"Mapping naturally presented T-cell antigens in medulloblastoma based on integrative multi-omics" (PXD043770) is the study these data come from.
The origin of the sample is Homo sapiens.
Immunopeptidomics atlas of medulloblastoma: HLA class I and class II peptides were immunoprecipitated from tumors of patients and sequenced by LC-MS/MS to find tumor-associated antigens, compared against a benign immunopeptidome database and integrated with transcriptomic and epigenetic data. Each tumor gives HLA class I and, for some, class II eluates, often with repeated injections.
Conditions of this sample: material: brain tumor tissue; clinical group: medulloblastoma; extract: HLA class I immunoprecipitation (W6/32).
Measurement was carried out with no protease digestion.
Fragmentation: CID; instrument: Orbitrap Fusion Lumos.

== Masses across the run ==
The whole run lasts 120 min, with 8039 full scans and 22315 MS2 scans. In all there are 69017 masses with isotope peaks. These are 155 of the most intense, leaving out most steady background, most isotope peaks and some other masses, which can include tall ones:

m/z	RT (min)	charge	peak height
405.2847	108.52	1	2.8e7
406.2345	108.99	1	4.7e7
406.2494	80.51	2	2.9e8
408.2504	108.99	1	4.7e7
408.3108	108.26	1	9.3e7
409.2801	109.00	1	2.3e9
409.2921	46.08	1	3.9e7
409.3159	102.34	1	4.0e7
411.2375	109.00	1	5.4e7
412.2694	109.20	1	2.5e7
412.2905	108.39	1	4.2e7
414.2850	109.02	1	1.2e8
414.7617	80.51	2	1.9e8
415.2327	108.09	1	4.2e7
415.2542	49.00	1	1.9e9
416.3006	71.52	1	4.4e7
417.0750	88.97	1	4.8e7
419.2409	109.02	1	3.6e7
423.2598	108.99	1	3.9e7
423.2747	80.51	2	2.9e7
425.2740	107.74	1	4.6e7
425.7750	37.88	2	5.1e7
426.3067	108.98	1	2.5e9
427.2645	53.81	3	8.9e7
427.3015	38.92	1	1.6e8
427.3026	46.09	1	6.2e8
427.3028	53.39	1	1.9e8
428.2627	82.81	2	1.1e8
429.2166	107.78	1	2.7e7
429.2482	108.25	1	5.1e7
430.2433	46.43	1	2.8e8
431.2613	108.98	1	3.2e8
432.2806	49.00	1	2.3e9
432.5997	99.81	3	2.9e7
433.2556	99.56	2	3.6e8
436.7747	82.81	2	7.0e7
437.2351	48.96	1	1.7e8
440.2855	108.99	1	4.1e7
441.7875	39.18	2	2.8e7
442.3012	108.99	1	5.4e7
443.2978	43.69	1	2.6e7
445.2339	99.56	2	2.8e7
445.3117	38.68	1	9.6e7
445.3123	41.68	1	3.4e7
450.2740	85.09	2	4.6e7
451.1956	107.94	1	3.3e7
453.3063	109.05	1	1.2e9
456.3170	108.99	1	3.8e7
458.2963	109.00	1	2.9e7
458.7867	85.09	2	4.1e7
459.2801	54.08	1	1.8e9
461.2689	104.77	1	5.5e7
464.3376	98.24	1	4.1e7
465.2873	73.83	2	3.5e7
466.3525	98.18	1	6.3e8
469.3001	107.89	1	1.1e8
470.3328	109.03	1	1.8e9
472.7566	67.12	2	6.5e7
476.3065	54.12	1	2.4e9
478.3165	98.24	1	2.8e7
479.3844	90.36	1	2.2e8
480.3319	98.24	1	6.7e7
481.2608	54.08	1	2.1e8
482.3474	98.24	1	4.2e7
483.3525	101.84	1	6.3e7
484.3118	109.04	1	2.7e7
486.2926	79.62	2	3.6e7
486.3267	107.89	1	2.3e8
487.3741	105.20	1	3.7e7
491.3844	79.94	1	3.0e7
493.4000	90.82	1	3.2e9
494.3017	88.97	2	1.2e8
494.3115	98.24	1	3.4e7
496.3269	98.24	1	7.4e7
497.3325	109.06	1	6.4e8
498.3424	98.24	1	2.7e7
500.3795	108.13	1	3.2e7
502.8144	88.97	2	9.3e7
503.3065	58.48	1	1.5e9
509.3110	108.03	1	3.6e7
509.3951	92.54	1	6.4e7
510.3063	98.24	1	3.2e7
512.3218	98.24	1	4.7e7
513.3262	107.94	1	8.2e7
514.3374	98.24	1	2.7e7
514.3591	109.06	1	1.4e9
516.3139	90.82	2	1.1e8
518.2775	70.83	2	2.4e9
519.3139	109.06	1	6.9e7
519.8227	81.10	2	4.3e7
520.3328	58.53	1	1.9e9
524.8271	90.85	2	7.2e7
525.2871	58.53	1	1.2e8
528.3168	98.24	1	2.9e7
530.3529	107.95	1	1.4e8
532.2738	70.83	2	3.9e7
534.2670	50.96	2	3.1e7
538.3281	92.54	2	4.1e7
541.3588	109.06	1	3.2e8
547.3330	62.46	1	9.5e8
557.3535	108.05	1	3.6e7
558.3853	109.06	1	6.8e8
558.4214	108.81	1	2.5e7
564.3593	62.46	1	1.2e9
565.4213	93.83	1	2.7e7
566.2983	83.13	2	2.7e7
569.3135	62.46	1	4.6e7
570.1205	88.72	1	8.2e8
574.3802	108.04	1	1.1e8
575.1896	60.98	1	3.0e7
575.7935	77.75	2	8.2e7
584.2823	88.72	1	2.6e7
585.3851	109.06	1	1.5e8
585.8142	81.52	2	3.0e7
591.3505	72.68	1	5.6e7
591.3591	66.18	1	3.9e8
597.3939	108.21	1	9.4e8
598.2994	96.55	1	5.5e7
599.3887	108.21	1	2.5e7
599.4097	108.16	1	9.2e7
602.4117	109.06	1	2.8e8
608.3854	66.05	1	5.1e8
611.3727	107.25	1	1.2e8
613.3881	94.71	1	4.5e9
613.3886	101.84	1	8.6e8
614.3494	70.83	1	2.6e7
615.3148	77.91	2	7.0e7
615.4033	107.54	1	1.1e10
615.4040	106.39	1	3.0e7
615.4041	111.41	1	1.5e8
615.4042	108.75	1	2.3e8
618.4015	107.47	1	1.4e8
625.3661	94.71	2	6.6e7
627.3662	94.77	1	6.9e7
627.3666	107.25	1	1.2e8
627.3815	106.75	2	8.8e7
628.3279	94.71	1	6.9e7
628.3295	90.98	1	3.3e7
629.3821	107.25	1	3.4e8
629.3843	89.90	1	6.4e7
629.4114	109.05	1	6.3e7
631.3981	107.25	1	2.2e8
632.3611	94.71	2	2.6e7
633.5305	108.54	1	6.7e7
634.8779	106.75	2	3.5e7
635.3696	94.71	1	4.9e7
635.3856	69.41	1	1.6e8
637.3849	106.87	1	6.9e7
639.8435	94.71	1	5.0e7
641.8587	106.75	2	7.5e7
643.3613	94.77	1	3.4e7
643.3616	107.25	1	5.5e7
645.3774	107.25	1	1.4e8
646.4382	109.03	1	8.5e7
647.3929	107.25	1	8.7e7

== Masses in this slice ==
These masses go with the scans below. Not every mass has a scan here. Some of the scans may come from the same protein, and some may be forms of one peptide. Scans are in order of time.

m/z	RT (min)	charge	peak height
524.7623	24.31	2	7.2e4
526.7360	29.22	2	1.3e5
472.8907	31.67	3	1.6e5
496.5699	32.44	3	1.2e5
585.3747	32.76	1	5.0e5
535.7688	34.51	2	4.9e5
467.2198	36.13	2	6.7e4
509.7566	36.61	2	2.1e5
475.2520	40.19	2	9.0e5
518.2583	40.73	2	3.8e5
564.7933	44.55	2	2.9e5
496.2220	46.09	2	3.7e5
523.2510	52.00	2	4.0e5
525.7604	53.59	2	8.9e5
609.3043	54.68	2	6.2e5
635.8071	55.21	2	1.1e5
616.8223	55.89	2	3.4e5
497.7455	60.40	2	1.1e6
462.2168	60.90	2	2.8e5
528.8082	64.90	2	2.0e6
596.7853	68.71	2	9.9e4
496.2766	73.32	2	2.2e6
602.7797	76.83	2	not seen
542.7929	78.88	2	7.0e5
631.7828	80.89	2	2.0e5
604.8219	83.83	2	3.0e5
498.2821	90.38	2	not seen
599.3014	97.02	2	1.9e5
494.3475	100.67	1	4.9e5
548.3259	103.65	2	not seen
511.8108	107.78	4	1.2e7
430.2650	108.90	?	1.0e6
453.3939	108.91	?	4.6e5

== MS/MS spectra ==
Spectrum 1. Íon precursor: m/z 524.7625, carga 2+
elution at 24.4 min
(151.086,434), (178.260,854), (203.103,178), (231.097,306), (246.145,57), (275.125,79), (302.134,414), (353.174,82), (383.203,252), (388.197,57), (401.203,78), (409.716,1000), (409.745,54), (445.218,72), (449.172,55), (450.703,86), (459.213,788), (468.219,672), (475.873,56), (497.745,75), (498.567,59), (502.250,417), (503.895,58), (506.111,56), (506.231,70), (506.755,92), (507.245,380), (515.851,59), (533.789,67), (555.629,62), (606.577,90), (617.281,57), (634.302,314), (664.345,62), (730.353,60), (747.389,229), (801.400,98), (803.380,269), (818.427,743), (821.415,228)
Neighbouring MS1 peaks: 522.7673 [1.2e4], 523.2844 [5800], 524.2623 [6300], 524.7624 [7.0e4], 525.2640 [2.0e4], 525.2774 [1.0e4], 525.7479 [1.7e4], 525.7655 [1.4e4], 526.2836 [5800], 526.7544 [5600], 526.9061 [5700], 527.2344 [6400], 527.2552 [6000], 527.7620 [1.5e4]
Plausible peptides: {"TEALNHHNL": "99%"}
Protein: HLA class II histocompatibility antigen, DQ beta 1 chain (HLA-DQB1, P01920) (or a close relative)
Peak annotations:
| m/z | ion |
|---|---|
| 246.145 | y2 +NL |
| 383.203 | y3 +H |
| 634.302 | y5 +NH |
| 747.389 | y6 +L |
| 818.427 | y7 +A |
| 409.716 | y7++ |
| 231.097 | b2 +TE |
| 302.134 | b3 +A |
| 803.380 | b7 |
| 459.213 | b8++ +N |
| 502.250 | y4-H2O |
| 617.281 | y5-NH3 |
| 801.400 | y7-NH3 |
| 401.203 | y7-NH3++ |
| 450.703 | b8-NH3++ |
| 203.103 | a2 |
| 275.125 | internal-HH |

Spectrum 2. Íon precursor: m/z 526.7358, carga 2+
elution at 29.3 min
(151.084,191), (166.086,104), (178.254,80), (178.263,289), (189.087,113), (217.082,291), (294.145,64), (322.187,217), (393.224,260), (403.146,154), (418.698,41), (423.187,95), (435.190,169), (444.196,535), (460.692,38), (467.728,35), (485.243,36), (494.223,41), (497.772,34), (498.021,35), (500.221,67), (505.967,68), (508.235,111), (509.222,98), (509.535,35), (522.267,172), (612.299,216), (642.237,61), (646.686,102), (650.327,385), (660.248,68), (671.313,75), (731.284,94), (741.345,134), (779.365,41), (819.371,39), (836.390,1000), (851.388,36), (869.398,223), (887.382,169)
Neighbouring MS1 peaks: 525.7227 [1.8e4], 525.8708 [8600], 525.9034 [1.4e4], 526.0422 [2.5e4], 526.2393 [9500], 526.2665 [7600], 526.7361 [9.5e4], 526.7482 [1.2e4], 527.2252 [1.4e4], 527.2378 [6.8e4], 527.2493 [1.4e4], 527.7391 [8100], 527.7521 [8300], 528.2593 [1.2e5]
Plausible peptides: {"SEGEQEARF": "99%"}
Protein: Protein FAM131A (FAM131A, Q6UXB0)
Peak annotations:
| m/z | ion |
|---|---|
| 166.086 | y1 +F |
| 322.187 | y2 +R |
| 393.224 | y3 +A |
| 522.267 | y4 +E |
| 650.327 | y5 +Q |
| 779.365 | y6 +E |
| 836.390 | y7 +G |
| 418.698 | y7++ |
| 217.082 | b2 +SE |
| 403.146 | b4 +GE |
| 660.248 | b6 +QE |
| 731.284 | b7 +A |
| 887.382 | b8 +R |
| 444.196 | b8++ |
| 642.237 | b6-H2O |
| 435.190 | b8-H2O++ |
| 189.087 | a2 |
| 485.243 | internal-QEAR |

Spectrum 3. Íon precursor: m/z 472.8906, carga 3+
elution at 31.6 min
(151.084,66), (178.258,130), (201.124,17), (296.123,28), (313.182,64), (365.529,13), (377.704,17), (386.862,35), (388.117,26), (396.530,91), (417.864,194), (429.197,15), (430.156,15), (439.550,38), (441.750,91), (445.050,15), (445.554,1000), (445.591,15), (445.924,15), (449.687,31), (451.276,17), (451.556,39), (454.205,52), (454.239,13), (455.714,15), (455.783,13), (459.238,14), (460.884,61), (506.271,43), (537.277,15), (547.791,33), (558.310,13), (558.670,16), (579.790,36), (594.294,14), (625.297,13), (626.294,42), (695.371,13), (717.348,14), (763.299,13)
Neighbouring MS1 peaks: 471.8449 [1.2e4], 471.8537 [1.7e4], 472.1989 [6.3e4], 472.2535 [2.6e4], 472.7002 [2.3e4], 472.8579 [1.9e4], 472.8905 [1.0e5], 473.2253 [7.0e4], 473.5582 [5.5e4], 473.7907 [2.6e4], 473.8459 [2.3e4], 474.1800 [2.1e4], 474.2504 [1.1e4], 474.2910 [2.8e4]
Plausible peptides: {"EEM[+15.9949]EKERRFF": "90%"}
Protein: Arf-GAP with SH3 domain, ANK repeat and PH domain-containing protein 2 (ASAP2, O43150)
Peak annotations:
| m/z | ion |
|---|---|
| 313.182 | y4++ |
| 377.704 | y5++ +E |
| 441.750 | y6++ +K |
| 506.271 | y7++ +E |
| 579.790 | y8++ +M[+15.9949] |
| 386.862 | y8+++ |
| 626.294 | b9++ |
| 547.791 | y8-CH4SO++ |
| 388.117 | b3-H2O |
| 451.556 | prec-CH4SO+++ |

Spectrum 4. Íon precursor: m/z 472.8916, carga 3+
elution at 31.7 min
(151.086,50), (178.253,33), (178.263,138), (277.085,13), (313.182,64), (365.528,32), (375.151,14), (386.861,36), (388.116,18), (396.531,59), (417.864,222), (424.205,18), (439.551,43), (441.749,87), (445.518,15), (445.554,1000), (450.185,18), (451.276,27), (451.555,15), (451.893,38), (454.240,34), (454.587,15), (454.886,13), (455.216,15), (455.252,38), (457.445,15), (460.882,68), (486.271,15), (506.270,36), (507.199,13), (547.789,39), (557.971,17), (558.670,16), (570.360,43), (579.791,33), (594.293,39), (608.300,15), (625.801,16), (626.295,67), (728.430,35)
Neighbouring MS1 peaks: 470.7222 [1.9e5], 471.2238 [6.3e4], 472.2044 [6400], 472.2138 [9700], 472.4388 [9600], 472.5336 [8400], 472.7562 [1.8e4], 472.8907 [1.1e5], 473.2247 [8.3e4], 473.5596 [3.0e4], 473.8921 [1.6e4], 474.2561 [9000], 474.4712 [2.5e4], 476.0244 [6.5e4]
The same precursor as scan 3 and at about the same time. Recurring here: that scan's b9++, y4++, y6++, y7++, y8++ and y8+++.
Plausible peptides: {"EEM[+15.9949]EKERRFF": "90%"}
Protein: Arf-GAP with SH3 domain, ANK repeat and PH domain-containing protein 2 (ASAP2, O43150)
Peak annotations:
| m/z | ion |
|---|---|
| 313.182 | y4++ |
| 441.749 | y6++ +KE |
| 506.270 | y7++ +E |
| 579.791 | y8++ +M[+15.9949] |
| 386.861 | y8+++ |
| 626.295 | b9++ |
| 547.789 | y8-CH4SO++ |
| 388.116 | b3-H2O |
| 451.555 | prec-CH4SO+++ |

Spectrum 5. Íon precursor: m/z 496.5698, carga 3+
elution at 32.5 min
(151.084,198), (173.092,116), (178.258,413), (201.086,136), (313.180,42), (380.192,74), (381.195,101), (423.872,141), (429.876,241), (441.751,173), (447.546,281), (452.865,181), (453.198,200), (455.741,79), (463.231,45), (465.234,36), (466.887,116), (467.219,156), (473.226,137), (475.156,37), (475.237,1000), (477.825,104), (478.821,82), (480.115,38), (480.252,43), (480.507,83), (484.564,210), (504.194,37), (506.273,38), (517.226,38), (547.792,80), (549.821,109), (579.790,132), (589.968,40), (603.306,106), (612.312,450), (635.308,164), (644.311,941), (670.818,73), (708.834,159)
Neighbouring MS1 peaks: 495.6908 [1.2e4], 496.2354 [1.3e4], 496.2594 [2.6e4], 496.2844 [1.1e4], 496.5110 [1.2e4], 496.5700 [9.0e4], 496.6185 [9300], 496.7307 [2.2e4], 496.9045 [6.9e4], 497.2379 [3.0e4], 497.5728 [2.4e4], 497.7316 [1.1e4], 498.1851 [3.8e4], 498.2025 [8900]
Compared with scan 4, the neutral mass is about 71.03 Da heavier. Shared peaks include that scan's y4++, y6++, y7++ and y8++.
Plausible peptides: {"AEEM[+15.9949]EKERRFF": "99%"}
Protein: Arf-GAP with SH3 domain, ANK repeat and PH domain-containing protein 2 (ASAP2, O43150)
Peak annotations:
| m/z | ion |
|---|---|
| 313.180 | y4++ |
| 441.751 | y6++ +KE |
| 506.273 | y7++ +E |
| 579.790 | y8++ +M[+15.9949] |
| 644.311 | y9++ +E |
| 429.876 | y9+++ |
| 708.834 | y10++ +E |
| 201.086 | b2 +AE |
| 547.792 | y8-CH4SO++ |
| 612.312 | y9-CH4SO++ |
| 635.308 | y9-H2O++ |
| 173.092 | a2 |
| 475.237 | prec-CH4SO+++ |

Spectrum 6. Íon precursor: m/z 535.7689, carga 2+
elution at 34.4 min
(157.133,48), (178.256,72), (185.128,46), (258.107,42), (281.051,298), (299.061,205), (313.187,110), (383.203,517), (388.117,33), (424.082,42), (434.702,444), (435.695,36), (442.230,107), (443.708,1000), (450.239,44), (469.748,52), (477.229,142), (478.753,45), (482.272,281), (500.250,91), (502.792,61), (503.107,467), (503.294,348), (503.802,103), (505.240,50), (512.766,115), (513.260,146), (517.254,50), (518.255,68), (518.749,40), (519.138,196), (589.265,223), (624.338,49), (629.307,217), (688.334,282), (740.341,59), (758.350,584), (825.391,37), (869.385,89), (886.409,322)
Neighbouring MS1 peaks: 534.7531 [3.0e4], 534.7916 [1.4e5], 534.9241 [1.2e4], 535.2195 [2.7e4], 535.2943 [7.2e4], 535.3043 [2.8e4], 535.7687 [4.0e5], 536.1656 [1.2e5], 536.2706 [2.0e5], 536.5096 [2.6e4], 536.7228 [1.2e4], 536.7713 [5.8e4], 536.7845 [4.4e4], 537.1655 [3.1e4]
Plausible peptides: {"ALQEM[+15.9949]VHQV": "99%"}
Protein: Enhancer of filamentation 1 (NEDD9, Q14511)
Peak annotations:
| m/z | ion |
|---|---|
| 383.203 | y3 +HQV |
| 482.272 | y4 +V |
| 629.307 | y5 +M[+15.9949] |
| 758.350 | y6 +E |
| 886.409 | y7 +Q |
| 443.708 | y7++ |
| 500.250 | y8++ +L |
| 185.128 | b2 +AL |
| 313.187 | b3 +Q |
| 442.230 | b4 +E |
| 589.265 | b5 +M[+15.9949] |
| 688.334 | b6 +V |
| 825.391 | b7 +H |
| 477.229 | b8++ +Q |
| 740.341 | y6-H2O |
| 869.385 | y7-NH3 |
| 434.702 | y7-H2O++ |
| 624.338 | b6-CH4SO |
| 157.133 | a2 |
| 258.107 | internal-QE |

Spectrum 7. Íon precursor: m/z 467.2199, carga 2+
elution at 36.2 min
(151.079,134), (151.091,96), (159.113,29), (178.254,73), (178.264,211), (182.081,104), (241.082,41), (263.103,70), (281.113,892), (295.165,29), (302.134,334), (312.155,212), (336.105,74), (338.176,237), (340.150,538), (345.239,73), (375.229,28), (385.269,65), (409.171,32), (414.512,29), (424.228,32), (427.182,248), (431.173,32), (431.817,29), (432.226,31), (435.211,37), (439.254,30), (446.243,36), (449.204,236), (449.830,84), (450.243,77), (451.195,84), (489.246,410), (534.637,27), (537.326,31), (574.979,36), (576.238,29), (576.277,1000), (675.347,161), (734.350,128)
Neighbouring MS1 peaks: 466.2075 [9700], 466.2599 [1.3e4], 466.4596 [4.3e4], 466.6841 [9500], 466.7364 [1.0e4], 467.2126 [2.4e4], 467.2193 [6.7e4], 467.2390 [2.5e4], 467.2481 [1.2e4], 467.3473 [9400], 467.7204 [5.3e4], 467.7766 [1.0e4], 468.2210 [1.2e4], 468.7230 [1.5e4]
Plausible peptides: {"EEVSGHLY": "99%"}
Protein: Protein FAM234A (FAM234A, Q9H0X4)
Peak annotations:
| m/z | ion |
|---|---|
| 182.081 | y1 +Y |
| 295.165 | y2 +L |
| 432.226 | y3 +H |
| 489.246 | y4 +G |
| 576.277 | y5 +S |
| 675.347 | y6 +V |
| 338.176 | y6++ |
| 241.082 | b2-H2O |
| 340.150 | b3-H2O |
| 427.182 | b4-H2O |
| 734.350 | b7-H2O |

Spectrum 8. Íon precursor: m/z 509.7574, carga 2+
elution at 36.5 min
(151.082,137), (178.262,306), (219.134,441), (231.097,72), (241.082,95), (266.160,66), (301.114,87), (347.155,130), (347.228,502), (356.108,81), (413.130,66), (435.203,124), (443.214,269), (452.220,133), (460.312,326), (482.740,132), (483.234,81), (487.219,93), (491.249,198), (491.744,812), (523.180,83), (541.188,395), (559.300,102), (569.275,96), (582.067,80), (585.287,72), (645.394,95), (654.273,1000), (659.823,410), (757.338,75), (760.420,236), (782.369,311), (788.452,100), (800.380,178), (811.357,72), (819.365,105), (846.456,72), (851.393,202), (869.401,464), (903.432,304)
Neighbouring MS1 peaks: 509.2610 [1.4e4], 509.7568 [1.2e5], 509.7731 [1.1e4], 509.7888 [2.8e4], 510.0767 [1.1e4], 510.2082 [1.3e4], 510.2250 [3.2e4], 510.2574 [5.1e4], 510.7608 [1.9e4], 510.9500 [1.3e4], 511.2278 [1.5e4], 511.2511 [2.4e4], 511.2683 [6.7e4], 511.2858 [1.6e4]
Plausible peptides: {"EEDGQLKSL": "99%"}
Protein: DnaJ homolog subfamily B member 6 (DNAJB6, O75190)
Peak annotations:
| m/z | ion |
|---|---|
| 219.134 | y2 +SL |
| 347.228 | y3 +K |
| 460.312 | y4 +L |
| 645.394 | y6 +GQ |
| 760.420 | y7 +D |
| 800.380 | b7 |
| 241.082 | b2-H2O |
| 356.108 | b3-H2O |
| 413.130 | b4-H2O |
| 541.188 | b5-H2O |
| 654.273 | b6-H2O |
| 782.369 | b7-H2O |
| 869.401 | b8-H2O |
| 435.203 | b8-H2O++ |
| 231.097 | a2 |
| 301.114 | internal-DGQ |

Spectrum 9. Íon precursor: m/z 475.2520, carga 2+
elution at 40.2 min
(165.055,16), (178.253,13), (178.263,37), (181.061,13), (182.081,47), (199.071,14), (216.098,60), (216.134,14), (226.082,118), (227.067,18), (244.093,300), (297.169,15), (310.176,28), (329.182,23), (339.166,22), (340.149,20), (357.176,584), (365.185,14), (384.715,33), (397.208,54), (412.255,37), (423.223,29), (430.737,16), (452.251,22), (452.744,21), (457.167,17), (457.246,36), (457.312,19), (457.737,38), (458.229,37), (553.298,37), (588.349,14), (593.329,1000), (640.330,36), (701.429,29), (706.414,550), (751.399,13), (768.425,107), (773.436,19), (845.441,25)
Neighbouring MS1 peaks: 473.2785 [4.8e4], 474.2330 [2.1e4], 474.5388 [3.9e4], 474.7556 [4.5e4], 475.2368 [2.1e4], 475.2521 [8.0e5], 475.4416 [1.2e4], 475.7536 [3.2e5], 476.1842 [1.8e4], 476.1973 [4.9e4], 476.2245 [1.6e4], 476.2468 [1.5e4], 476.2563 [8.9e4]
Plausible peptides: {"NELPVSKY": "99%"}
Protein: Ubiquitin carboxyl-terminal hydrolase 13 (USP13, Q92995)
Peak annotations:
| m/z | ion |
|---|---|
| 182.081 | y1 +Y |
| 310.176 | y2 +K |
| 397.208 | y3 +S |
| 593.329 | y5 +PV |
| 297.169 | y5++ |
| 706.414 | y6 +L |
| 244.093 | b2 +NE |
| 357.176 | b3 +L |
| 553.298 | b5 +PV |
| 640.330 | b6 +S |
| 768.425 | b7 +K |
| 384.715 | b7++ |
| 226.082 | b2-H2O |
| 227.067 | b2-NH3 |
| 339.166 | b3-H2O |
| 340.149 | b3-NH3 |
| 751.399 | b7-NH3 |
| 216.098 | a2 |
| 329.182 | a3 |
| 216.134 | internal-SK |
| 412.255 | internal-PVSK |

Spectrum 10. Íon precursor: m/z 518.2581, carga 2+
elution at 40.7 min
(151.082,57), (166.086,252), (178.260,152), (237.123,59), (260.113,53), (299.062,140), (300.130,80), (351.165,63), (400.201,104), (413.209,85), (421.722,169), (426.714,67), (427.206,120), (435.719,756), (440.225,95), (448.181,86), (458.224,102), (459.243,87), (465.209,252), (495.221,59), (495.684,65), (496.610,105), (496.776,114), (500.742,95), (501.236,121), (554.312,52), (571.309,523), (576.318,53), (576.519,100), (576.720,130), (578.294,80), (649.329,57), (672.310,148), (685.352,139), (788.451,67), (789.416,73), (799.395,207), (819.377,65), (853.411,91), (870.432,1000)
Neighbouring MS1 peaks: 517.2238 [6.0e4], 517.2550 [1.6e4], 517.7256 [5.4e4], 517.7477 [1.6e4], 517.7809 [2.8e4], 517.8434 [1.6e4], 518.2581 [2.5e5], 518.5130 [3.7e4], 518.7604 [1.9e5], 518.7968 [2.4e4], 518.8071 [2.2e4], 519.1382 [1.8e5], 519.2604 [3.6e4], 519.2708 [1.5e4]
Plausible peptides: {"KEEALNNAF": "99%"}
Protein: Arf-GAP with SH3 domain, ANK repeat and PH domain-containing protein 2 (ASAP2, O43150)
Peak annotations:
| m/z | ion |
|---|---|
| 166.086 | y1 +F |
| 237.123 | y2 +A |
| 351.165 | y3 +N |
| 465.209 | y4 +N |
| 578.294 | y5 +L |
| 649.329 | y6 +A |
| 458.224 | b4 |
| 571.309 | b5 +L |
| 685.352 | b6 +N |
| 799.395 | b7 +N |
| 400.201 | b7++ |
| 870.432 | b8 +A |
| 435.719 | b8++ |
| 448.181 | y4-NH3 |
| 853.411 | b8-NH3 |
| 426.714 | b8-H2O++ |
| 427.206 | b8-NH3++ |
| 300.130 | internal-NNA |

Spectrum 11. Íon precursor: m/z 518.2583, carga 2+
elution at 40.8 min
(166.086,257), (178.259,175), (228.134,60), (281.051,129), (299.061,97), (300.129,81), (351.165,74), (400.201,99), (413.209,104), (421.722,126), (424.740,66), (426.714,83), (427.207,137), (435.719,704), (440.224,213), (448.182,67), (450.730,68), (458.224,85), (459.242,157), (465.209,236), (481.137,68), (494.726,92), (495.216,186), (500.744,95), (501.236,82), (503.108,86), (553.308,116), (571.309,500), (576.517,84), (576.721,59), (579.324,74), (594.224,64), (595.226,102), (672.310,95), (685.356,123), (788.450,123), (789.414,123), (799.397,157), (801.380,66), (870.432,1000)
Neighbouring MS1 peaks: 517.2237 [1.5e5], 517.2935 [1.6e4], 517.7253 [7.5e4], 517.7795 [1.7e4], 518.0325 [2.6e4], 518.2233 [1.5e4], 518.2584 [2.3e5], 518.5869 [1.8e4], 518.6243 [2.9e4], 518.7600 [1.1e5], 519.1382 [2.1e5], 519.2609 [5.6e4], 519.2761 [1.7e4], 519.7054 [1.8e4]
Same precursor as scan 10 and at about the same time. The peaks in common include that scan's b6, b7, b7++, b8, b8++, y1, y3 and y4.
Plausible peptides: {"KEEALNNAF": "99%"}
Protein: Arf-GAP with SH3 domain, ANK repeat and PH domain-containing protein 2 (ASAP2, O43150)
Peak annotations:
| m/z | ion |
|---|---|
| 166.086 | y1 +F |
| 351.165 | y3 +NA |
| 465.209 | y4 +N |
| 458.224 | b4 |
| 571.309 | b5 +L |
| 685.356 | b6 +N |
| 799.397 | b7 +N |
| 400.201 | b7++ |
| 870.432 | b8 +A |
| 435.719 | b8++ |
| 448.182 | y4-NH3 |
| 426.714 | b8-H2O++ |
| 427.207 | b8-NH3++ |
| 228.134 | internal-LN |
| 300.129 | internal-NNA |

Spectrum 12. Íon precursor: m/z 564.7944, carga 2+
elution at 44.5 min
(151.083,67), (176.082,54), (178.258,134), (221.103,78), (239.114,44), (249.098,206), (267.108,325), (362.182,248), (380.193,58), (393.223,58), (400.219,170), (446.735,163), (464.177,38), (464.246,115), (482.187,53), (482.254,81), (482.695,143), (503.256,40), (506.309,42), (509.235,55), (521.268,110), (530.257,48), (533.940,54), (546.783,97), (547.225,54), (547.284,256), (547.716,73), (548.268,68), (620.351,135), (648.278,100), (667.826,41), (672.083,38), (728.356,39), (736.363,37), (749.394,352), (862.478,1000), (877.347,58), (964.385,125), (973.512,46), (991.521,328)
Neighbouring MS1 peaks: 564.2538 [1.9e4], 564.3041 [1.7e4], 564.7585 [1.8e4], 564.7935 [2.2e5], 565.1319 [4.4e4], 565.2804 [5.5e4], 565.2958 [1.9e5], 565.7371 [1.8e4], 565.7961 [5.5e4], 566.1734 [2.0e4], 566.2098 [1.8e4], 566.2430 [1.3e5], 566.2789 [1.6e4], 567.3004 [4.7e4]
Plausible peptides: {"HEIENLRAF": "99%"}
Protein: Inverted formin-2 (INF2, Q27J81)
Peak annotations:
| m/z | ion |
|---|---|
| 393.223 | y3 +RAF |
| 506.309 | y4 +L |
| 620.351 | y5 +N |
| 749.394 | y6 +E |
| 862.478 | y7 +I |
| 991.521 | y8 +E |
| 267.108 | b2 +HE |
| 380.193 | b3 +I |
| 509.235 | b4 +E |
| 736.363 | b6 +NL |
| 446.735 | b7++ +R |
| 482.254 | b8++ +A |
| 973.512 | y8-H2O |
| 249.098 | b2-H2O |
| 362.182 | b3-H2O |
| 239.114 | a2 |

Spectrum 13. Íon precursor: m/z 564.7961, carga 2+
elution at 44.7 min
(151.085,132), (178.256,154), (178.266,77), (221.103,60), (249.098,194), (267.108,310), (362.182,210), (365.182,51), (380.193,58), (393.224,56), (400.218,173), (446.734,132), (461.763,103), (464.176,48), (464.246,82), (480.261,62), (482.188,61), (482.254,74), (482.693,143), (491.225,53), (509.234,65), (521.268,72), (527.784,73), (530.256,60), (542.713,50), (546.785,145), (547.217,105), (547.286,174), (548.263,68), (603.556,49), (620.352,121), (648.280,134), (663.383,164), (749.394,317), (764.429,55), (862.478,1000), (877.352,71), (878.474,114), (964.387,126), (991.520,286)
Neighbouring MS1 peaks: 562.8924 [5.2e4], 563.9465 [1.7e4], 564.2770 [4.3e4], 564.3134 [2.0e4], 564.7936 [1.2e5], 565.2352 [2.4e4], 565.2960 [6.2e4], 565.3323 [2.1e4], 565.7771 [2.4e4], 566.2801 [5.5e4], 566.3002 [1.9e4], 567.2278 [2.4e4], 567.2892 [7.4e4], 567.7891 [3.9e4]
The same precursor as scan 12 and at about the same time. Shared peaks include scan 12's b4, b7++, b8++, y3, y5, y6, y7 and y8.
Plausible peptides: {"HEIENLRAF": "99%"}
Protein: Inverted formin-2 (INF2, Q27J81)
Peak annotations:
| m/z | ion |
|---|---|
| 393.224 | y3 +RAF |
| 620.352 | y5 +NL |
| 749.394 | y6 +E |
| 862.478 | y7 +I |
| 991.520 | y8 +E |
| 267.108 | b2 +HE |
| 380.193 | b3 +I |
| 509.234 | b4 +E |
| 446.734 | b7++ +NLR |
| 482.254 | b8++ +A |
| 249.098 | b2-H2O |
| 362.182 | b3-H2O |
| 491.225 | b4-H2O |

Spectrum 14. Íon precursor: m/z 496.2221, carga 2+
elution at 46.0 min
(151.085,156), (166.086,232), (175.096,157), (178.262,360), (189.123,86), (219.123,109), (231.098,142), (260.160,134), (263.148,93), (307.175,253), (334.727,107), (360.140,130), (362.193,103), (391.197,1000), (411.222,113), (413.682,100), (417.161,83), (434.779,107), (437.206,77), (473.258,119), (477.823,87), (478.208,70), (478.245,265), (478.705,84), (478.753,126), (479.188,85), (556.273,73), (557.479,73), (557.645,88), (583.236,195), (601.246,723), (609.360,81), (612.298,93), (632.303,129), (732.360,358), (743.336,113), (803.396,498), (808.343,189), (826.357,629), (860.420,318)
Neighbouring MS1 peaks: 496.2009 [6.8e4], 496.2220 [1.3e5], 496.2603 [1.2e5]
Plausible peptides: {"TEEGPSPQF": "99%"}
Protein: Programmed cell death protein 2-like (PDCD2L, Q9BRP1)
Peak annotations:
| m/z | ion |
|---|---|
| 166.086 | y1 +F |
| 391.197 | y3 +PQ |
| 632.303 | y6 +GPS |
| 231.098 | b2 +TE |
| 360.140 | b3 +E |
| 417.161 | b4 +G |
| 601.246 | b6 +PS |
| 826.357 | b8 +PQ |
| 743.336 | y7-H2O |
| 583.236 | b6-H2O |
| 808.343 | b8-H2O |

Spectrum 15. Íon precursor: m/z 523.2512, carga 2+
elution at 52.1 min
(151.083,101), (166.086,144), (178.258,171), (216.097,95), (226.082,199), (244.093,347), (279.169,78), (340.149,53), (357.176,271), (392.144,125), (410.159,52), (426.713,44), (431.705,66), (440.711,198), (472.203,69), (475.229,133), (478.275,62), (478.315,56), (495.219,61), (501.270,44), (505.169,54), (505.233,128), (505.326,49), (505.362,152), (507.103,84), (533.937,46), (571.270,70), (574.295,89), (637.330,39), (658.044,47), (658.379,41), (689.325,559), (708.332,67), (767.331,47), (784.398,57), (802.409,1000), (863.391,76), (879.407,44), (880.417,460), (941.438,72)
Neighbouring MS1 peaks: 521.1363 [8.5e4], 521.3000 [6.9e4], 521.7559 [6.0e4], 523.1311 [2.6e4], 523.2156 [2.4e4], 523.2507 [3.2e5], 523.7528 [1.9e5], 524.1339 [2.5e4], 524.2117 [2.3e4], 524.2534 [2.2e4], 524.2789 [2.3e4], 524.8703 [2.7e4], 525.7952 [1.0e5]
Plausible peptides: {"NEIDVHTAF": "99%"}
Protein: Hephaestin (HEPH, Q9BQS7)
Peak annotations:
| m/z | ion |
|---|---|
| 166.086 | y1 +F |
| 475.229 | y4 +HTA |
| 574.295 | y5 +V |
| 689.325 | y6 +D |
| 802.409 | y7 +I |
| 244.093 | b2 +NE |
| 357.176 | b3 +I |
| 472.203 | b4 +D |
| 571.270 | b5 +V |
| 708.332 | b6 +H |
| 880.417 | b8 +TA |
| 440.711 | b8++ |
| 784.398 | y7-H2O |
| 226.082 | b2-H2O |
| 340.149 | b3-NH3 |
| 863.391 | b8-NH3 |
| 431.705 | b8-H2O++ |
| 216.097 | a2 |

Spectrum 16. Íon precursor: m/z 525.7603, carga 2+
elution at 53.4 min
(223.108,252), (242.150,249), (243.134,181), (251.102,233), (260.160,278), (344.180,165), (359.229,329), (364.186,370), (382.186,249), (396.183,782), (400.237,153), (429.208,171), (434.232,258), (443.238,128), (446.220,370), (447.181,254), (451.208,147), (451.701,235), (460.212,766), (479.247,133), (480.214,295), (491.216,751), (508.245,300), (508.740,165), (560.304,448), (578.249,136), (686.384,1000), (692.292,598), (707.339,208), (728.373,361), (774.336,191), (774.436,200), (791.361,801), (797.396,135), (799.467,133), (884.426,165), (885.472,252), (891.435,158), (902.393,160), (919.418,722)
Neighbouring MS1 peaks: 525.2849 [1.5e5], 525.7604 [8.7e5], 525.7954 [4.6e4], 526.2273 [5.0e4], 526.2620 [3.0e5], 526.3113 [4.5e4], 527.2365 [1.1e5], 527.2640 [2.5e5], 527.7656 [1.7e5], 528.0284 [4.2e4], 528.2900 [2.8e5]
Plausible peptides: {"TEIM[+15.9949]SNVQL": "99%"}
Protein: 26S proteasome non-ATPase regulatory subunit 2 (PSMD2, Q13200)
Peak annotations:
| m/z | ion |
|---|---|
| 260.160 | y2 +QL |
| 359.229 | y3 +V |
| 560.304 | y5 +SN |
| 707.339 | y6 +M[+15.9949] |
| 344.180 | b3 +TEI |
| 491.216 | b4 +M[+15.9949] |
| 578.249 | b5 +S |
| 692.292 | b6 +N |
| 791.361 | b7 +V |
| 919.418 | b8 +Q |
| 242.150 | y2-H2O |
| 243.134 | y2-NH3 |
| 885.472 | y8-CH4SO |
| 774.336 | b7-NH3 |
| 902.393 | b8-NH3 |
| 429.208 | internal-SNVQ |

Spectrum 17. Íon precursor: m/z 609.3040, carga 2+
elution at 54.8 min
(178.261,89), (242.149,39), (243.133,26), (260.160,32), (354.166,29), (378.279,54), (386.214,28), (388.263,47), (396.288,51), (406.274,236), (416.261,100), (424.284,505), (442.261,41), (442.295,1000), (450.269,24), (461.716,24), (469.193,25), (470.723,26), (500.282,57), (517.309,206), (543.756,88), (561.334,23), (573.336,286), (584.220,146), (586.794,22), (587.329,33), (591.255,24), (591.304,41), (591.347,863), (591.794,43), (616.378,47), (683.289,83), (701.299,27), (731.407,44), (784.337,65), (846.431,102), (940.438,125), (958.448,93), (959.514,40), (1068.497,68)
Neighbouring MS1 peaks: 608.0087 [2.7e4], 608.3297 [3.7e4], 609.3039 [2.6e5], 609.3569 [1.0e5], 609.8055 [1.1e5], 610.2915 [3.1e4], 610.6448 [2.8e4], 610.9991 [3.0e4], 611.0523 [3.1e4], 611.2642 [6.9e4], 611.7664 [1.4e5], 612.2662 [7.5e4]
Plausible peptides: {"EEIDDVTRQL": "99%"}
Protein: RNA-binding motif protein, X-linked 2 (RBMX2, Q9Y388)
Peak annotations:
| m/z | ion |
|---|---|
| 260.160 | y2 +QL |
| 416.261 | y3 +R |
| 517.309 | y4 +T |
| 616.378 | y5 +V |
| 731.407 | y6 +D |
| 846.431 | y7 +D |
| 959.514 | y8 +I |
| 701.299 | b6 |
| 958.448 | b8 +TR |
| 543.756 | b9++ +Q |
| 242.149 | y2-H2O |
| 243.133 | y2-NH3 |
| 500.282 | y4-NH3 |
| 354.166 | b3-H2O |
| 469.193 | b4-H2O |
| 584.220 | b5-H2O |
| 683.289 | b6-H2O |
| 784.337 | b7-H2O |
| 940.438 | b8-H2O |
| 470.723 | b8-H2O++ |
| 1068.497 | b9-H2O |
| 386.214 | internal-TRQ |

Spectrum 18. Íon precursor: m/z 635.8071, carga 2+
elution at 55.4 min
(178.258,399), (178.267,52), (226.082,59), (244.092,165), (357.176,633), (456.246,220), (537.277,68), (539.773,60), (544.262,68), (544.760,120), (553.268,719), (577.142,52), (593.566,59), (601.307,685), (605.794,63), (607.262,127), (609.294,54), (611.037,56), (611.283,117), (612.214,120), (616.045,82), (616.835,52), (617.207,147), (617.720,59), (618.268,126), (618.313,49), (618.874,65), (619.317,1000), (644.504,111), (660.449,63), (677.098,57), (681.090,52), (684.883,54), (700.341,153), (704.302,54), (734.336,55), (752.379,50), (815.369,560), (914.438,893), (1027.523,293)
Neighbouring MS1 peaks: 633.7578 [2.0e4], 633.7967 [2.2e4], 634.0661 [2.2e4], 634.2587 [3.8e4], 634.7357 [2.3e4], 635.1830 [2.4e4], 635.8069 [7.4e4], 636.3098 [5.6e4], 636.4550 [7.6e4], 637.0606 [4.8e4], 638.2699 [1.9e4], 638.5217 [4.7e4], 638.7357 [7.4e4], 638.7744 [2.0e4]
Plausible peptides: {"NEIVDYNTRF": "99%"}
Protein: Putative exonuclease GOR (REXO1L1P, Q8IX06) (or a close relative)
Peak annotations:
| m/z | ion |
|---|---|
| 537.277 | y4 |
| 700.341 | y5 +Y |
| 815.369 | y6 +D |
| 914.438 | y7 +V |
| 1027.523 | y8 +I |
| 244.092 | b2 +NE |
| 357.176 | b3 +I |
| 456.246 | b4 +V |
| 734.336 | b6 +DY |
| 553.268 | b9++ +NTR |
| 226.082 | b2-H2O |
| 544.262 | b9-H2O++ |
| 544.760 | b9-NH3++ |

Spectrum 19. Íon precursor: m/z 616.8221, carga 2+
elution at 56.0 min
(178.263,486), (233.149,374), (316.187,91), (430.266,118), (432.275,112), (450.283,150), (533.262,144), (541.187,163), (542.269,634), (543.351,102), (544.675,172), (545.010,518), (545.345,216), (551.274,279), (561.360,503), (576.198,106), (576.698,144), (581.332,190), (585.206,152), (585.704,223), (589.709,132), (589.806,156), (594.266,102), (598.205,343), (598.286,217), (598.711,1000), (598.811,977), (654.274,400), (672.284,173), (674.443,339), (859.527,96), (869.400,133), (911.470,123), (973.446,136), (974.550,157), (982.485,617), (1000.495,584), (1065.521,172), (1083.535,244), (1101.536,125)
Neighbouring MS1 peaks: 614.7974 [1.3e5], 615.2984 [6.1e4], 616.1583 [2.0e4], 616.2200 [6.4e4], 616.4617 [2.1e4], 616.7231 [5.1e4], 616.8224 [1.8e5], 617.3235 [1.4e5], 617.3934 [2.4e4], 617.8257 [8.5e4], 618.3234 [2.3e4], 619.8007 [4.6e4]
Relative to scan 8, this peptide measures about 214.13 Da heavier. Shifted by that mass: scan 8's y3 to 561.360 (y5 here), y4 to 674.443 (y6 here), y6 to 859.527 (y8 here), y7 to 974.550 (y9 here).
Plausible peptides: {"EEDGQLKSLTI": "99%"}
Protein: DnaJ homolog subfamily B member 6 (DNAJB6, O75190)
Peak annotations:
| m/z | ion |
|---|---|
| 233.149 | y2 +TI |
| 561.360 | y5 +KSL |
| 674.443 | y6 +L |
| 859.527 | y8 +GQ |
| 430.266 | y8++ |
| 974.550 | y9 +D |
| 672.284 | b6 |
| 1000.495 | b9 +KSL |
| 1101.536 | b10 +T |
| 551.274 | b10++ |
| 543.351 | y5-H2O |
| 541.187 | b5-H2O |
| 654.274 | b6-H2O |
| 869.400 | b8-H2O |
| 982.485 | b9-H2O |
| 1083.535 | b10-H2O |
| 542.269 | b10-H2O++ |

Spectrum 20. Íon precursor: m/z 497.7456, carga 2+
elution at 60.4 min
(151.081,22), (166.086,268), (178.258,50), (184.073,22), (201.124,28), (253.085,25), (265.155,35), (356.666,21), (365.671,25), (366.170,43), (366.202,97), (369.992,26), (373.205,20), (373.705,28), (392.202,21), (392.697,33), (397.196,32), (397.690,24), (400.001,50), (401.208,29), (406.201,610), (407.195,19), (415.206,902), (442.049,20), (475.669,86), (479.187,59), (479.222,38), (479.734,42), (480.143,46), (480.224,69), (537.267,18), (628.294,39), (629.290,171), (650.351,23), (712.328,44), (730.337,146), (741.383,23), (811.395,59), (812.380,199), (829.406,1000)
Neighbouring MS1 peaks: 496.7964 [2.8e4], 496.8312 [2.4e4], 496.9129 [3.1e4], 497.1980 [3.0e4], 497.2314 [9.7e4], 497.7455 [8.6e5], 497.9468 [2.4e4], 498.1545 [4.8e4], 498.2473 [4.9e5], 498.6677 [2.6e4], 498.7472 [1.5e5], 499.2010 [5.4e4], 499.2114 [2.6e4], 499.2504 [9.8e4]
Plausible peptides: {"QESLGNTVF": "99%"}
Protein: E3 ubiquitin-protein ligase Praja-2 (PJA2, O43164)
Peak annotations:
| m/z | ion |
|---|---|
| 166.086 | y1 +F |
| 265.155 | y2 +V |
| 366.202 | y3 +T |
| 537.267 | y5 +GN |
| 650.351 | y6 +L |
| 629.290 | b6 |
| 730.337 | b7 +T |
| 829.406 | b8 +V |
| 712.328 | b7-H2O |
| 811.395 | b8-H2O |
| 812.380 | b8-NH3 |
| 201.124 | internal-SL |

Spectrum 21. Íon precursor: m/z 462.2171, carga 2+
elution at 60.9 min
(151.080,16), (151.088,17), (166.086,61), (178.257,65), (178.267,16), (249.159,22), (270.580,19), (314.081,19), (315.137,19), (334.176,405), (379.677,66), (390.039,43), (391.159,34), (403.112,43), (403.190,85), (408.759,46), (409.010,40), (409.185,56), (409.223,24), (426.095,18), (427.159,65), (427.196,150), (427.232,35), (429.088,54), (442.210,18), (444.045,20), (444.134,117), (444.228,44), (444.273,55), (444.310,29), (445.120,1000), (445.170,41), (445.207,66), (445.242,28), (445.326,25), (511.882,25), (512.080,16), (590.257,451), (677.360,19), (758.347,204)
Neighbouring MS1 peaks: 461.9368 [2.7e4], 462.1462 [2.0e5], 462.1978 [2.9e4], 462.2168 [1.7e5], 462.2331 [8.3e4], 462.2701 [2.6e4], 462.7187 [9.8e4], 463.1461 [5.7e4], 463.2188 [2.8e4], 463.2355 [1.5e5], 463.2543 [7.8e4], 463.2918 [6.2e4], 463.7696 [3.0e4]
Plausible peptides: {"NEFAQPAF": "90%"}
Protein: E3 ubiquitin-protein ligase Praja-2 (PJA2, O43164)
Peak annotations:
| m/z | ion |
|---|---|
| 166.086 | y1 +F |
| 334.176 | y3 +PA |
| 391.159 | b3 +NEF |
| 590.257 | b5 +AQ |
| 758.347 | b7 +PA |
| 445.207 | y4-NH3 |
| 445.170 | b4-NH3 |

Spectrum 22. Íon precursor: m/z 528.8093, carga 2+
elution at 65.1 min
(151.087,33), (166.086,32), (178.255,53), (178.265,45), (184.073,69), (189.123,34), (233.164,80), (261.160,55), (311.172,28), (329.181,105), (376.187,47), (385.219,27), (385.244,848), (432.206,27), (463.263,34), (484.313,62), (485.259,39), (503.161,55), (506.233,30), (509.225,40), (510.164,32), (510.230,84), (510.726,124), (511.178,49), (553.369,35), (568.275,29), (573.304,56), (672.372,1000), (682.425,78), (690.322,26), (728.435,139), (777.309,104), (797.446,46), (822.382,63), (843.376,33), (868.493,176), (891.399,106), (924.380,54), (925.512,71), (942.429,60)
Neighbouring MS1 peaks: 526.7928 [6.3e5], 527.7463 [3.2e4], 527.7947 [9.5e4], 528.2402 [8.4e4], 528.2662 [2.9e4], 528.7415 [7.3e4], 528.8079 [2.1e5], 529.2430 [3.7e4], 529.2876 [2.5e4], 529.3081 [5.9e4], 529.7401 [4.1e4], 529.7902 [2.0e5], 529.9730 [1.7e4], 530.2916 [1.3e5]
Plausible peptides: {"KEAPFVPVGI": "99%"}
Protein: HIG1 domain family member 1A, mitochondrial (HIGD1A, Q9Y241)
Peak annotations:
| m/z | ion |
|---|---|
| 189.123 | y2 +GI |
| 385.244 | y4 +PV |
| 484.313 | y5 +V |
| 728.435 | y7 +PF |
| 329.181 | b3 +KEA |
| 573.304 | b5 +PF |
| 672.372 | b6 +V |
| 385.219 | b7++ +P |
| 868.493 | b8 +V |
| 925.512 | b9 +G |
| 463.263 | b9++ |
| 311.172 | b3-H2O |

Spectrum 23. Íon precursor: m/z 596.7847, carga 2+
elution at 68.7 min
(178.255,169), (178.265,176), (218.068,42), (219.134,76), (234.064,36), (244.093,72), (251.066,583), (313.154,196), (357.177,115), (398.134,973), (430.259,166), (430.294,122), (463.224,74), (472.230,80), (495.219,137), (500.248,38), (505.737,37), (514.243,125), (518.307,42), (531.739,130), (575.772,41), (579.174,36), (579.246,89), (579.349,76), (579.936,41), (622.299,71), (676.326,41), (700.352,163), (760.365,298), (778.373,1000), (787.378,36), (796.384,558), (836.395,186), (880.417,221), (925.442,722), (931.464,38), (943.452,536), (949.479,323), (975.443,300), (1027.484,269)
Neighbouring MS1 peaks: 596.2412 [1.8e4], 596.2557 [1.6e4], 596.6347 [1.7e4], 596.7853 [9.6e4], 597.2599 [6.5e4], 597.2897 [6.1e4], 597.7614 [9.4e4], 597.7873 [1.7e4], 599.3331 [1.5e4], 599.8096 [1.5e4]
Compared with scan 15, this peptide measures about 147.07 Da heavier. Shared peaks include scan 15's b2, b3 and b8. Shifted by that mass, divided by the ion's charge: that scan's b8++ to 514.243 (b9++ here), y1 to 313.154 (y2 here), y4 to 622.299 (y5 here), y6 to 836.395 (y7 here), y7 to 949.479 (y8 here).
Plausible peptides: {"NEIDVHTAFF": "99%"}
Protein: Hephaestin (HEPH, Q9BQS7)
Peak annotations:
| m/z | ion |
|---|---|
| 313.154 | y2 +FF |
| 622.299 | y5 +HTA |
| 836.395 | y7 +DV |
| 949.479 | y8 +I |
| 244.093 | b2 +NE |
| 357.177 | b3 +I |
| 880.417 | b8 |
| 1027.484 | b9 +F |
| 514.243 | b9++ |
| 931.464 | y8-H2O |
| 505.737 | b9-NH3++ |

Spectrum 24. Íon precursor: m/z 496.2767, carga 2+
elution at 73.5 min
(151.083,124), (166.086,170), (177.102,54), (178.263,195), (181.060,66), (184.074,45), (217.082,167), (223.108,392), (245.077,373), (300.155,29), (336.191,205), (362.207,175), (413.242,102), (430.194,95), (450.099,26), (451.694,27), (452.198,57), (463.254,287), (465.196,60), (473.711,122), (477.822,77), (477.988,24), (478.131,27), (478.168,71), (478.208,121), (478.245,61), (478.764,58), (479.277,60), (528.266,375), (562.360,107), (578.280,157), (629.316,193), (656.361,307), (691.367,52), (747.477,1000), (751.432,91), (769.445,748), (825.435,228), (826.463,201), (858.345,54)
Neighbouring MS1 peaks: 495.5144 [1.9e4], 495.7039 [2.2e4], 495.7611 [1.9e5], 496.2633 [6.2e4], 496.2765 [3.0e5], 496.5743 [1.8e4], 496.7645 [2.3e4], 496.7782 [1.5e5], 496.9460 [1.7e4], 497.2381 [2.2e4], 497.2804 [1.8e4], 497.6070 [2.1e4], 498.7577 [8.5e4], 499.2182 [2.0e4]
Plausible peptides: {"DEGKLLIGF": "99%"}
Protein: Syntaxin-binding protein 5 (STXBP5, Q5T5C0)
Peak annotations:
| m/z | ion |
|---|---|
| 166.086 | y1 +F |
| 223.108 | y2 +G |
| 336.191 | y3 +I |
| 562.360 | y5 +LL |
| 747.477 | y7 +GK |
| 245.077 | b2 +DE |
| 430.194 | b4 +GK |
| 656.361 | b6 +LL |
| 769.445 | b7 +I |
| 826.463 | b8 +G |
| 751.432 | b7-H2O |
| 217.082 | a2 |

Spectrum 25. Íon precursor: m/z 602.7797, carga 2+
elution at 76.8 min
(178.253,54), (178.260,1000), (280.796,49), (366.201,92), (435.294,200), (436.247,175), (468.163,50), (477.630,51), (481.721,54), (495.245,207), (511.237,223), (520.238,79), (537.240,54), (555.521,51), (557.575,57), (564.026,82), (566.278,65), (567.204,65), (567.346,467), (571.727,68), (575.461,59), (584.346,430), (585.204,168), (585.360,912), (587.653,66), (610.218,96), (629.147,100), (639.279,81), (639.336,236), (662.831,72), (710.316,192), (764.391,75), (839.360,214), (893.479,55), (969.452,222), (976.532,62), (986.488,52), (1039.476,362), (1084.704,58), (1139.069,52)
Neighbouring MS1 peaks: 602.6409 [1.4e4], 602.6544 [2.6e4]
Plausible peptides: {"AEFQYAETVF": "90%"}
Protein: BUD13 homolog (BUD13, Q9BRD0)
Peak annotations:
| m/z | ion |
|---|---|
| 366.201 | y3 +TVF |
| 495.245 | y4 +E |
| 566.278 | y5 +A |
| 639.279 | b5 |
| 710.316 | b6 +A |
| 839.360 | b7 +E |
| 1039.476 | b9 +TV |

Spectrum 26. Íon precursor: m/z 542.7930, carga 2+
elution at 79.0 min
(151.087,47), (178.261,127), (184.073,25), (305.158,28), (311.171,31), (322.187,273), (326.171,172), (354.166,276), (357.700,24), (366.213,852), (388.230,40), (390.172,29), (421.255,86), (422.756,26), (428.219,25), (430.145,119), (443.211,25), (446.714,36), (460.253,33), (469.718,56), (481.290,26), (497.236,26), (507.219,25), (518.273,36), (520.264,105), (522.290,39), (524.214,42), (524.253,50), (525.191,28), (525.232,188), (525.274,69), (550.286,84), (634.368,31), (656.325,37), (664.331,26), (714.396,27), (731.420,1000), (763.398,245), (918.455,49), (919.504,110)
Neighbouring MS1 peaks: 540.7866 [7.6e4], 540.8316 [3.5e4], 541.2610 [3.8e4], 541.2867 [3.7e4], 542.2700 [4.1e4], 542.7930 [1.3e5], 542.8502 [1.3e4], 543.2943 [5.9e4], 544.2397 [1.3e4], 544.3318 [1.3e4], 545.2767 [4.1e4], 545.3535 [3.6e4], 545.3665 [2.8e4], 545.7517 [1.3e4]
Plausible peptides: {"[-17.0265]-QEIPVNVRF": "99%"}
Protein: Cytosolic non-specific dipeptidase (CNDP2, Q96KP4)
Peak annotations:
| m/z | ion |
|---|---|
| 322.187 | y2 +RF |
| 421.255 | y3 +V |
| 634.368 | y5 +VN |
| 731.420 | y6 +P |
| 366.213 | y6++ |
| 422.756 | y7++ +I |
| 354.166 | b3 +[-17.0265]-QEI |
| 550.286 | b5 +PV |
| 664.331 | b6 +N |
| 763.398 | b7 +V |
| 919.504 | b8 +R |
| 460.253 | b8++ |
| 305.158 | y2-NH3 |
| 518.273 | y4-NH3 |
| 714.396 | y6-NH3 |
| 357.700 | y6-NH3++ |
| 326.171 | a3 |
| 522.290 | a5 |
| 311.171 | internal-PVN |

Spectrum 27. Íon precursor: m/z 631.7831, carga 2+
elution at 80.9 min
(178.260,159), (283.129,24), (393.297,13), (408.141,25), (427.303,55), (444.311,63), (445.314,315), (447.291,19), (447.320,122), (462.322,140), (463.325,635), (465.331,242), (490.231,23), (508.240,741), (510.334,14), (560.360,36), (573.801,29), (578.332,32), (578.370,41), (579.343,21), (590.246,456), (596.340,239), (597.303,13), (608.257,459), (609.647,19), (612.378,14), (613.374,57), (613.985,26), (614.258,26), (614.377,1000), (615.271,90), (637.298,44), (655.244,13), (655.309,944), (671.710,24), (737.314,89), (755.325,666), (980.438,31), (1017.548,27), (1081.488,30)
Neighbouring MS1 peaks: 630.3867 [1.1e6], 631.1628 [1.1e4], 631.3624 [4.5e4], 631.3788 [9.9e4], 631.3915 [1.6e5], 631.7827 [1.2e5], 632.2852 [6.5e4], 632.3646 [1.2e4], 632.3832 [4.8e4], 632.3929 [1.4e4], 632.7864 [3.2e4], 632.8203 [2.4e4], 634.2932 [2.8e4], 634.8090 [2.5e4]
Plausible peptides: {"DEYSIFPQTY": "99%"}
Protein: GTP-binding protein Rheb (RHEB, Q15382)
Peak annotations:
| m/z | ion |
|---|---|
| 283.129 | y2 +TY |
| 508.240 | y4 +PQ |
| 655.309 | y5 +F |
| 408.141 | b3 +DEY |
| 608.257 | b5 +SI |
| 755.325 | b6 +F |
| 980.438 | b8 +PQ |
| 1081.488 | b9 +T |
| 490.231 | y4-H2O |
| 637.298 | y5-H2O |
| 590.246 | b5-H2O |
| 737.314 | b6-H2O |

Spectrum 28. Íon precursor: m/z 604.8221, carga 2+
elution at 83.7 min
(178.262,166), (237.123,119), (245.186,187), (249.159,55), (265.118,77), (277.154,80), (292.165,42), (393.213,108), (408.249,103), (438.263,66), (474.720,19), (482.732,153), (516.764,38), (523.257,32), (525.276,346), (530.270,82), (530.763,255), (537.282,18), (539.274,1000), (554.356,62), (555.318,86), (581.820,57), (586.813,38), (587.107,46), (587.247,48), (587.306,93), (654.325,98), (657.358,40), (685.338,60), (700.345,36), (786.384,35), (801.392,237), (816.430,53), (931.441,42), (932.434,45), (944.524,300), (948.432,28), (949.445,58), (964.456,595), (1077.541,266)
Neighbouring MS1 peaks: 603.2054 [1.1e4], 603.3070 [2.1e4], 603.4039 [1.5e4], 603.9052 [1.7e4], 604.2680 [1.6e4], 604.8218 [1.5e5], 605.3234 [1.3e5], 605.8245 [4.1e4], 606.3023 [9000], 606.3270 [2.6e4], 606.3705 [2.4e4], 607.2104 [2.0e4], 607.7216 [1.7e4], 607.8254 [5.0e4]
Plausible peptides: {"TYKNFFYLI": "99%"}
Protein: Phosphatidylinositol 4-phosphate 3-kinase C2 domain-containing subunit alpha (PIK3C2A, O00443)
Peak annotations:
| m/z | ion |
|---|---|
| 245.186 | y2 +LI |
| 408.249 | y3 +Y |
| 555.318 | y4 +F |
| 816.430 | y6 +NF |
| 944.524 | y7 +K |
| 265.118 | b2 +TY |
| 393.213 | b3 +K |
| 654.325 | b5 +NF |
| 801.392 | b6 +F |
| 964.456 | b7 +Y |
| 482.732 | b7++ |
| 1077.541 | b8 +L |
| 539.274 | b8++ |
| 530.270 | b8-H2O++ |
| 530.763 | b8-NH3++ |
| 237.123 | a2 |
| 249.159 | internal-YL-CO |
| 277.154 | internal-YL |
| 292.165 | internal-YK |
| 537.282 | internal-KNFF |

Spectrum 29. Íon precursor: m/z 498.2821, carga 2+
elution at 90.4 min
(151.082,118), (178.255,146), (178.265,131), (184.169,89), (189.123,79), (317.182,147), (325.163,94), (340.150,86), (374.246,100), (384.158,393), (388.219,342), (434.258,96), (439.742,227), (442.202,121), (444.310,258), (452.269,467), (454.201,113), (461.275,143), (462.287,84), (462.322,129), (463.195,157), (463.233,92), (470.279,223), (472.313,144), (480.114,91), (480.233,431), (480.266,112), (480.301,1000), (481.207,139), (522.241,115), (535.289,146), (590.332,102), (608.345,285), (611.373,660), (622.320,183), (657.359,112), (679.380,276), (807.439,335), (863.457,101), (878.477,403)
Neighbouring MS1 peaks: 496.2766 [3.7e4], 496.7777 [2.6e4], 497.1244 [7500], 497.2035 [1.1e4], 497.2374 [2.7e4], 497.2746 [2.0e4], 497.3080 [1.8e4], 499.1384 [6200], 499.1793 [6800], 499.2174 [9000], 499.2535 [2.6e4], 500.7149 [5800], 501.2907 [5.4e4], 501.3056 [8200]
Plausible peptides: {"LLFSFAQAV": "99%"}
Protein: Transaldolase (TALDO1, P37837)
Peak annotations:
| m/z | ion |
|---|---|
| 189.123 | y2 +AV |
| 317.182 | y3 +Q |
| 388.219 | y4 +A |
| 535.289 | y5 +F |
| 622.320 | y6 +S |
| 374.246 | b3 +LLF |
| 461.275 | b4 +S |
| 608.345 | b5 +F |
| 679.380 | b6 +A |
| 807.439 | b7 +Q |
| 878.477 | b8 +A |
| 590.332 | b5-H2O |

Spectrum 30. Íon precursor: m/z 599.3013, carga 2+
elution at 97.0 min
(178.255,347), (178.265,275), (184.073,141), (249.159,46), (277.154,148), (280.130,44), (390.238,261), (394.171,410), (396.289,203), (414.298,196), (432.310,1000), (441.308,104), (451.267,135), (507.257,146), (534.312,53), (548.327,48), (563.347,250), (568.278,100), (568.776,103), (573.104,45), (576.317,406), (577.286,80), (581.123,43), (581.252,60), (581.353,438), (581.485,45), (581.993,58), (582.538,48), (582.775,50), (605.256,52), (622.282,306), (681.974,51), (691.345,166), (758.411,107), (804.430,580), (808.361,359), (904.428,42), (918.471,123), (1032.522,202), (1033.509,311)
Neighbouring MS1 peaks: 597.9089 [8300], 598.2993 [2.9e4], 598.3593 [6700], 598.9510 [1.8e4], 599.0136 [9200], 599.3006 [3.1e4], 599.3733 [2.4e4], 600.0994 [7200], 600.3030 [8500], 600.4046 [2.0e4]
Plausible peptides: {"IYIWDLNNF": "99%"}
Protein: Protein transport protein Sec31A (SEC31A, O94979)
Peak annotations:
| m/z | ion |
|---|---|
| 280.130 | y2 +NF |
| 394.171 | y3 +N |
| 507.257 | y4 +L |
| 622.282 | y5 +D |
| 808.361 | y6 +W |
| 277.154 | b2 +IY |
| 390.238 | b3 +I |
| 576.317 | b4 +W |
| 691.345 | b5 +D |
| 804.430 | b6 +L |
| 918.471 | b7 +N |
| 1032.522 | b8 +N |
| 605.256 | y5-NH3 |
| 904.428 | y7-NH3 |
| 249.159 | a2 |
| 548.327 | a4 |

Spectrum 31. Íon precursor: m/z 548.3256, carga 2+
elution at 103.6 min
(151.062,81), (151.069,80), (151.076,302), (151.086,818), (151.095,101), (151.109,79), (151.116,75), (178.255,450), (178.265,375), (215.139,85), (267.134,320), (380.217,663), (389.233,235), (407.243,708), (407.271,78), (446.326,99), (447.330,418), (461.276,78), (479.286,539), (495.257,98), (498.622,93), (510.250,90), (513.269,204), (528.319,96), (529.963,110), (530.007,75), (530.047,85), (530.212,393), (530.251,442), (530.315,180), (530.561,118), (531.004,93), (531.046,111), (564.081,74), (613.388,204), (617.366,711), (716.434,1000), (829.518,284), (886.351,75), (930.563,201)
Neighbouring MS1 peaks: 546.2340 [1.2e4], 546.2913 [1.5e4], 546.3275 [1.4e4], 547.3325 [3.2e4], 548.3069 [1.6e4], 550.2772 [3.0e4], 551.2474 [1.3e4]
Plausible peptides: {"LYVLQVLTF": "99%"}
Protein: Engulfment and cell motility protein 2 (ELMO2, Q96JJ3) (or a close relative)
Peak annotations:
| m/z | ion |
|---|---|
| 267.134 | y2 +TF |
| 380.217 | y3 +L |
| 479.286 | y4 +V |
| 617.366 | b5 |
| 716.434 | b6 +V |
| 829.518 | b7 +L |
| 930.563 | b8 +T |
| 461.276 | y4-H2O |

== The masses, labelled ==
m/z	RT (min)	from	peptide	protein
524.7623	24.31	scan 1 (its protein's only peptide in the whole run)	TEALNHHNL	HLA-DQB1 (or a close relative) (rests on one peptide)
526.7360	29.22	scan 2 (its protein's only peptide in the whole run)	SEGEQEARF	FAM131A (rests on one peptide)
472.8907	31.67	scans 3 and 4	EEM[+15.9949]EKERRFF	ASAP2
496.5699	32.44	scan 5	AEEM[+15.9949]EKERRFF	ASAP2
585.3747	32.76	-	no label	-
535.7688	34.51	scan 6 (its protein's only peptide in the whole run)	ALQEM[+15.9949]VHQV	NEDD9 (rests on one peptide)
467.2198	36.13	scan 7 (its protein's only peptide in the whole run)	EEVSGHLY	FAM234A (rests on one peptide)
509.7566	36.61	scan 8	EEDGQLKSL	DNAJB6
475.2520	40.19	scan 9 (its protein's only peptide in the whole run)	NELPVSKY	USP13 (rests on one peptide)
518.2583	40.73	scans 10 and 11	KEEALNNAF	ASAP2
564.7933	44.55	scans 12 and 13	HEIENLRAF	INF2
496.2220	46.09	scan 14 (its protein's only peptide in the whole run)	TEEGPSPQF	PDCD2L (rests on one peptide)
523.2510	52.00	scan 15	NEIDVHTAF	HEPH
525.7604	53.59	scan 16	TEIM[+15.9949]SNVQL	PSMD2
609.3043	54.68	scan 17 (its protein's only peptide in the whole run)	EEIDDVTRQL	RBMX2 (rests on one peptide)
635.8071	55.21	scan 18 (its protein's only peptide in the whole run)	NEIVDYNTRF	REXO1L1P (or a close relative) (rests on one peptide)
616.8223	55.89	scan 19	EEDGQLKSLTI	DNAJB6
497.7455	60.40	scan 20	QESLGNTVF	PJA2
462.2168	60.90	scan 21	NEFAQPAF	PJA2
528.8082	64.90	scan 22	KEAPFVPVGI	HIGD1A
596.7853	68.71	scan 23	NEIDVHTAFF	HEPH
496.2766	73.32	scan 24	DEGKLLIGF	STXBP5
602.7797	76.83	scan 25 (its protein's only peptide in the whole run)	AEFQYAETVF	BUD13 (rests on one peptide)
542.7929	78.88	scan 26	[-17.0265]-QEIPVNVRF	CNDP2
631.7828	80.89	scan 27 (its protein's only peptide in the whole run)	DEYSIFPQTY	RHEB (rests on one peptide)
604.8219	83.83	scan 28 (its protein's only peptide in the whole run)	TYKNFFYLI	PIK3C2A (rests on one peptide)
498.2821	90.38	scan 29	LLFSFAQAV	TALDO1
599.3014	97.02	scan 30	IYIWDLNNF	SEC31A
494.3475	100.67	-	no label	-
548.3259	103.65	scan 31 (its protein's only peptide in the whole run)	LYVLQVLTF	ELMO2 (or a close relative) (rests on one peptide)
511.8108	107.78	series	likely an ethoxylated polymer, one of a series with steps of C2H4O	-
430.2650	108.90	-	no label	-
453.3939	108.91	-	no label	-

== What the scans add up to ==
- Scans 3, 4, 5, 10 and 11: 3 peptides of Arf-GAP with SH3 domain, ANK repeat and PH domain-containing protein 2 (ASAP2, O43150). These scans cover residues 184-194 and 396-404 of its 1006 residues.
- Scans 8 and 19: 2 peptides of DnaJ homolog subfamily B member 6 (DNAJB6, O75190). These scans cover residues 219-229 of its 326 residues.
- Scans 15 and 23: 2 peptides of Hephaestin (HEPH, Q9BQS7). These scans cover residues 299-308 of its 1158 residues.
- Scans 20 and 21: 2 peptides of E3 ubiquitin-protein ligase Praja-2 (PJA2, O43164). These scans cover residues 194-202 and 521-528 of its 708 residues.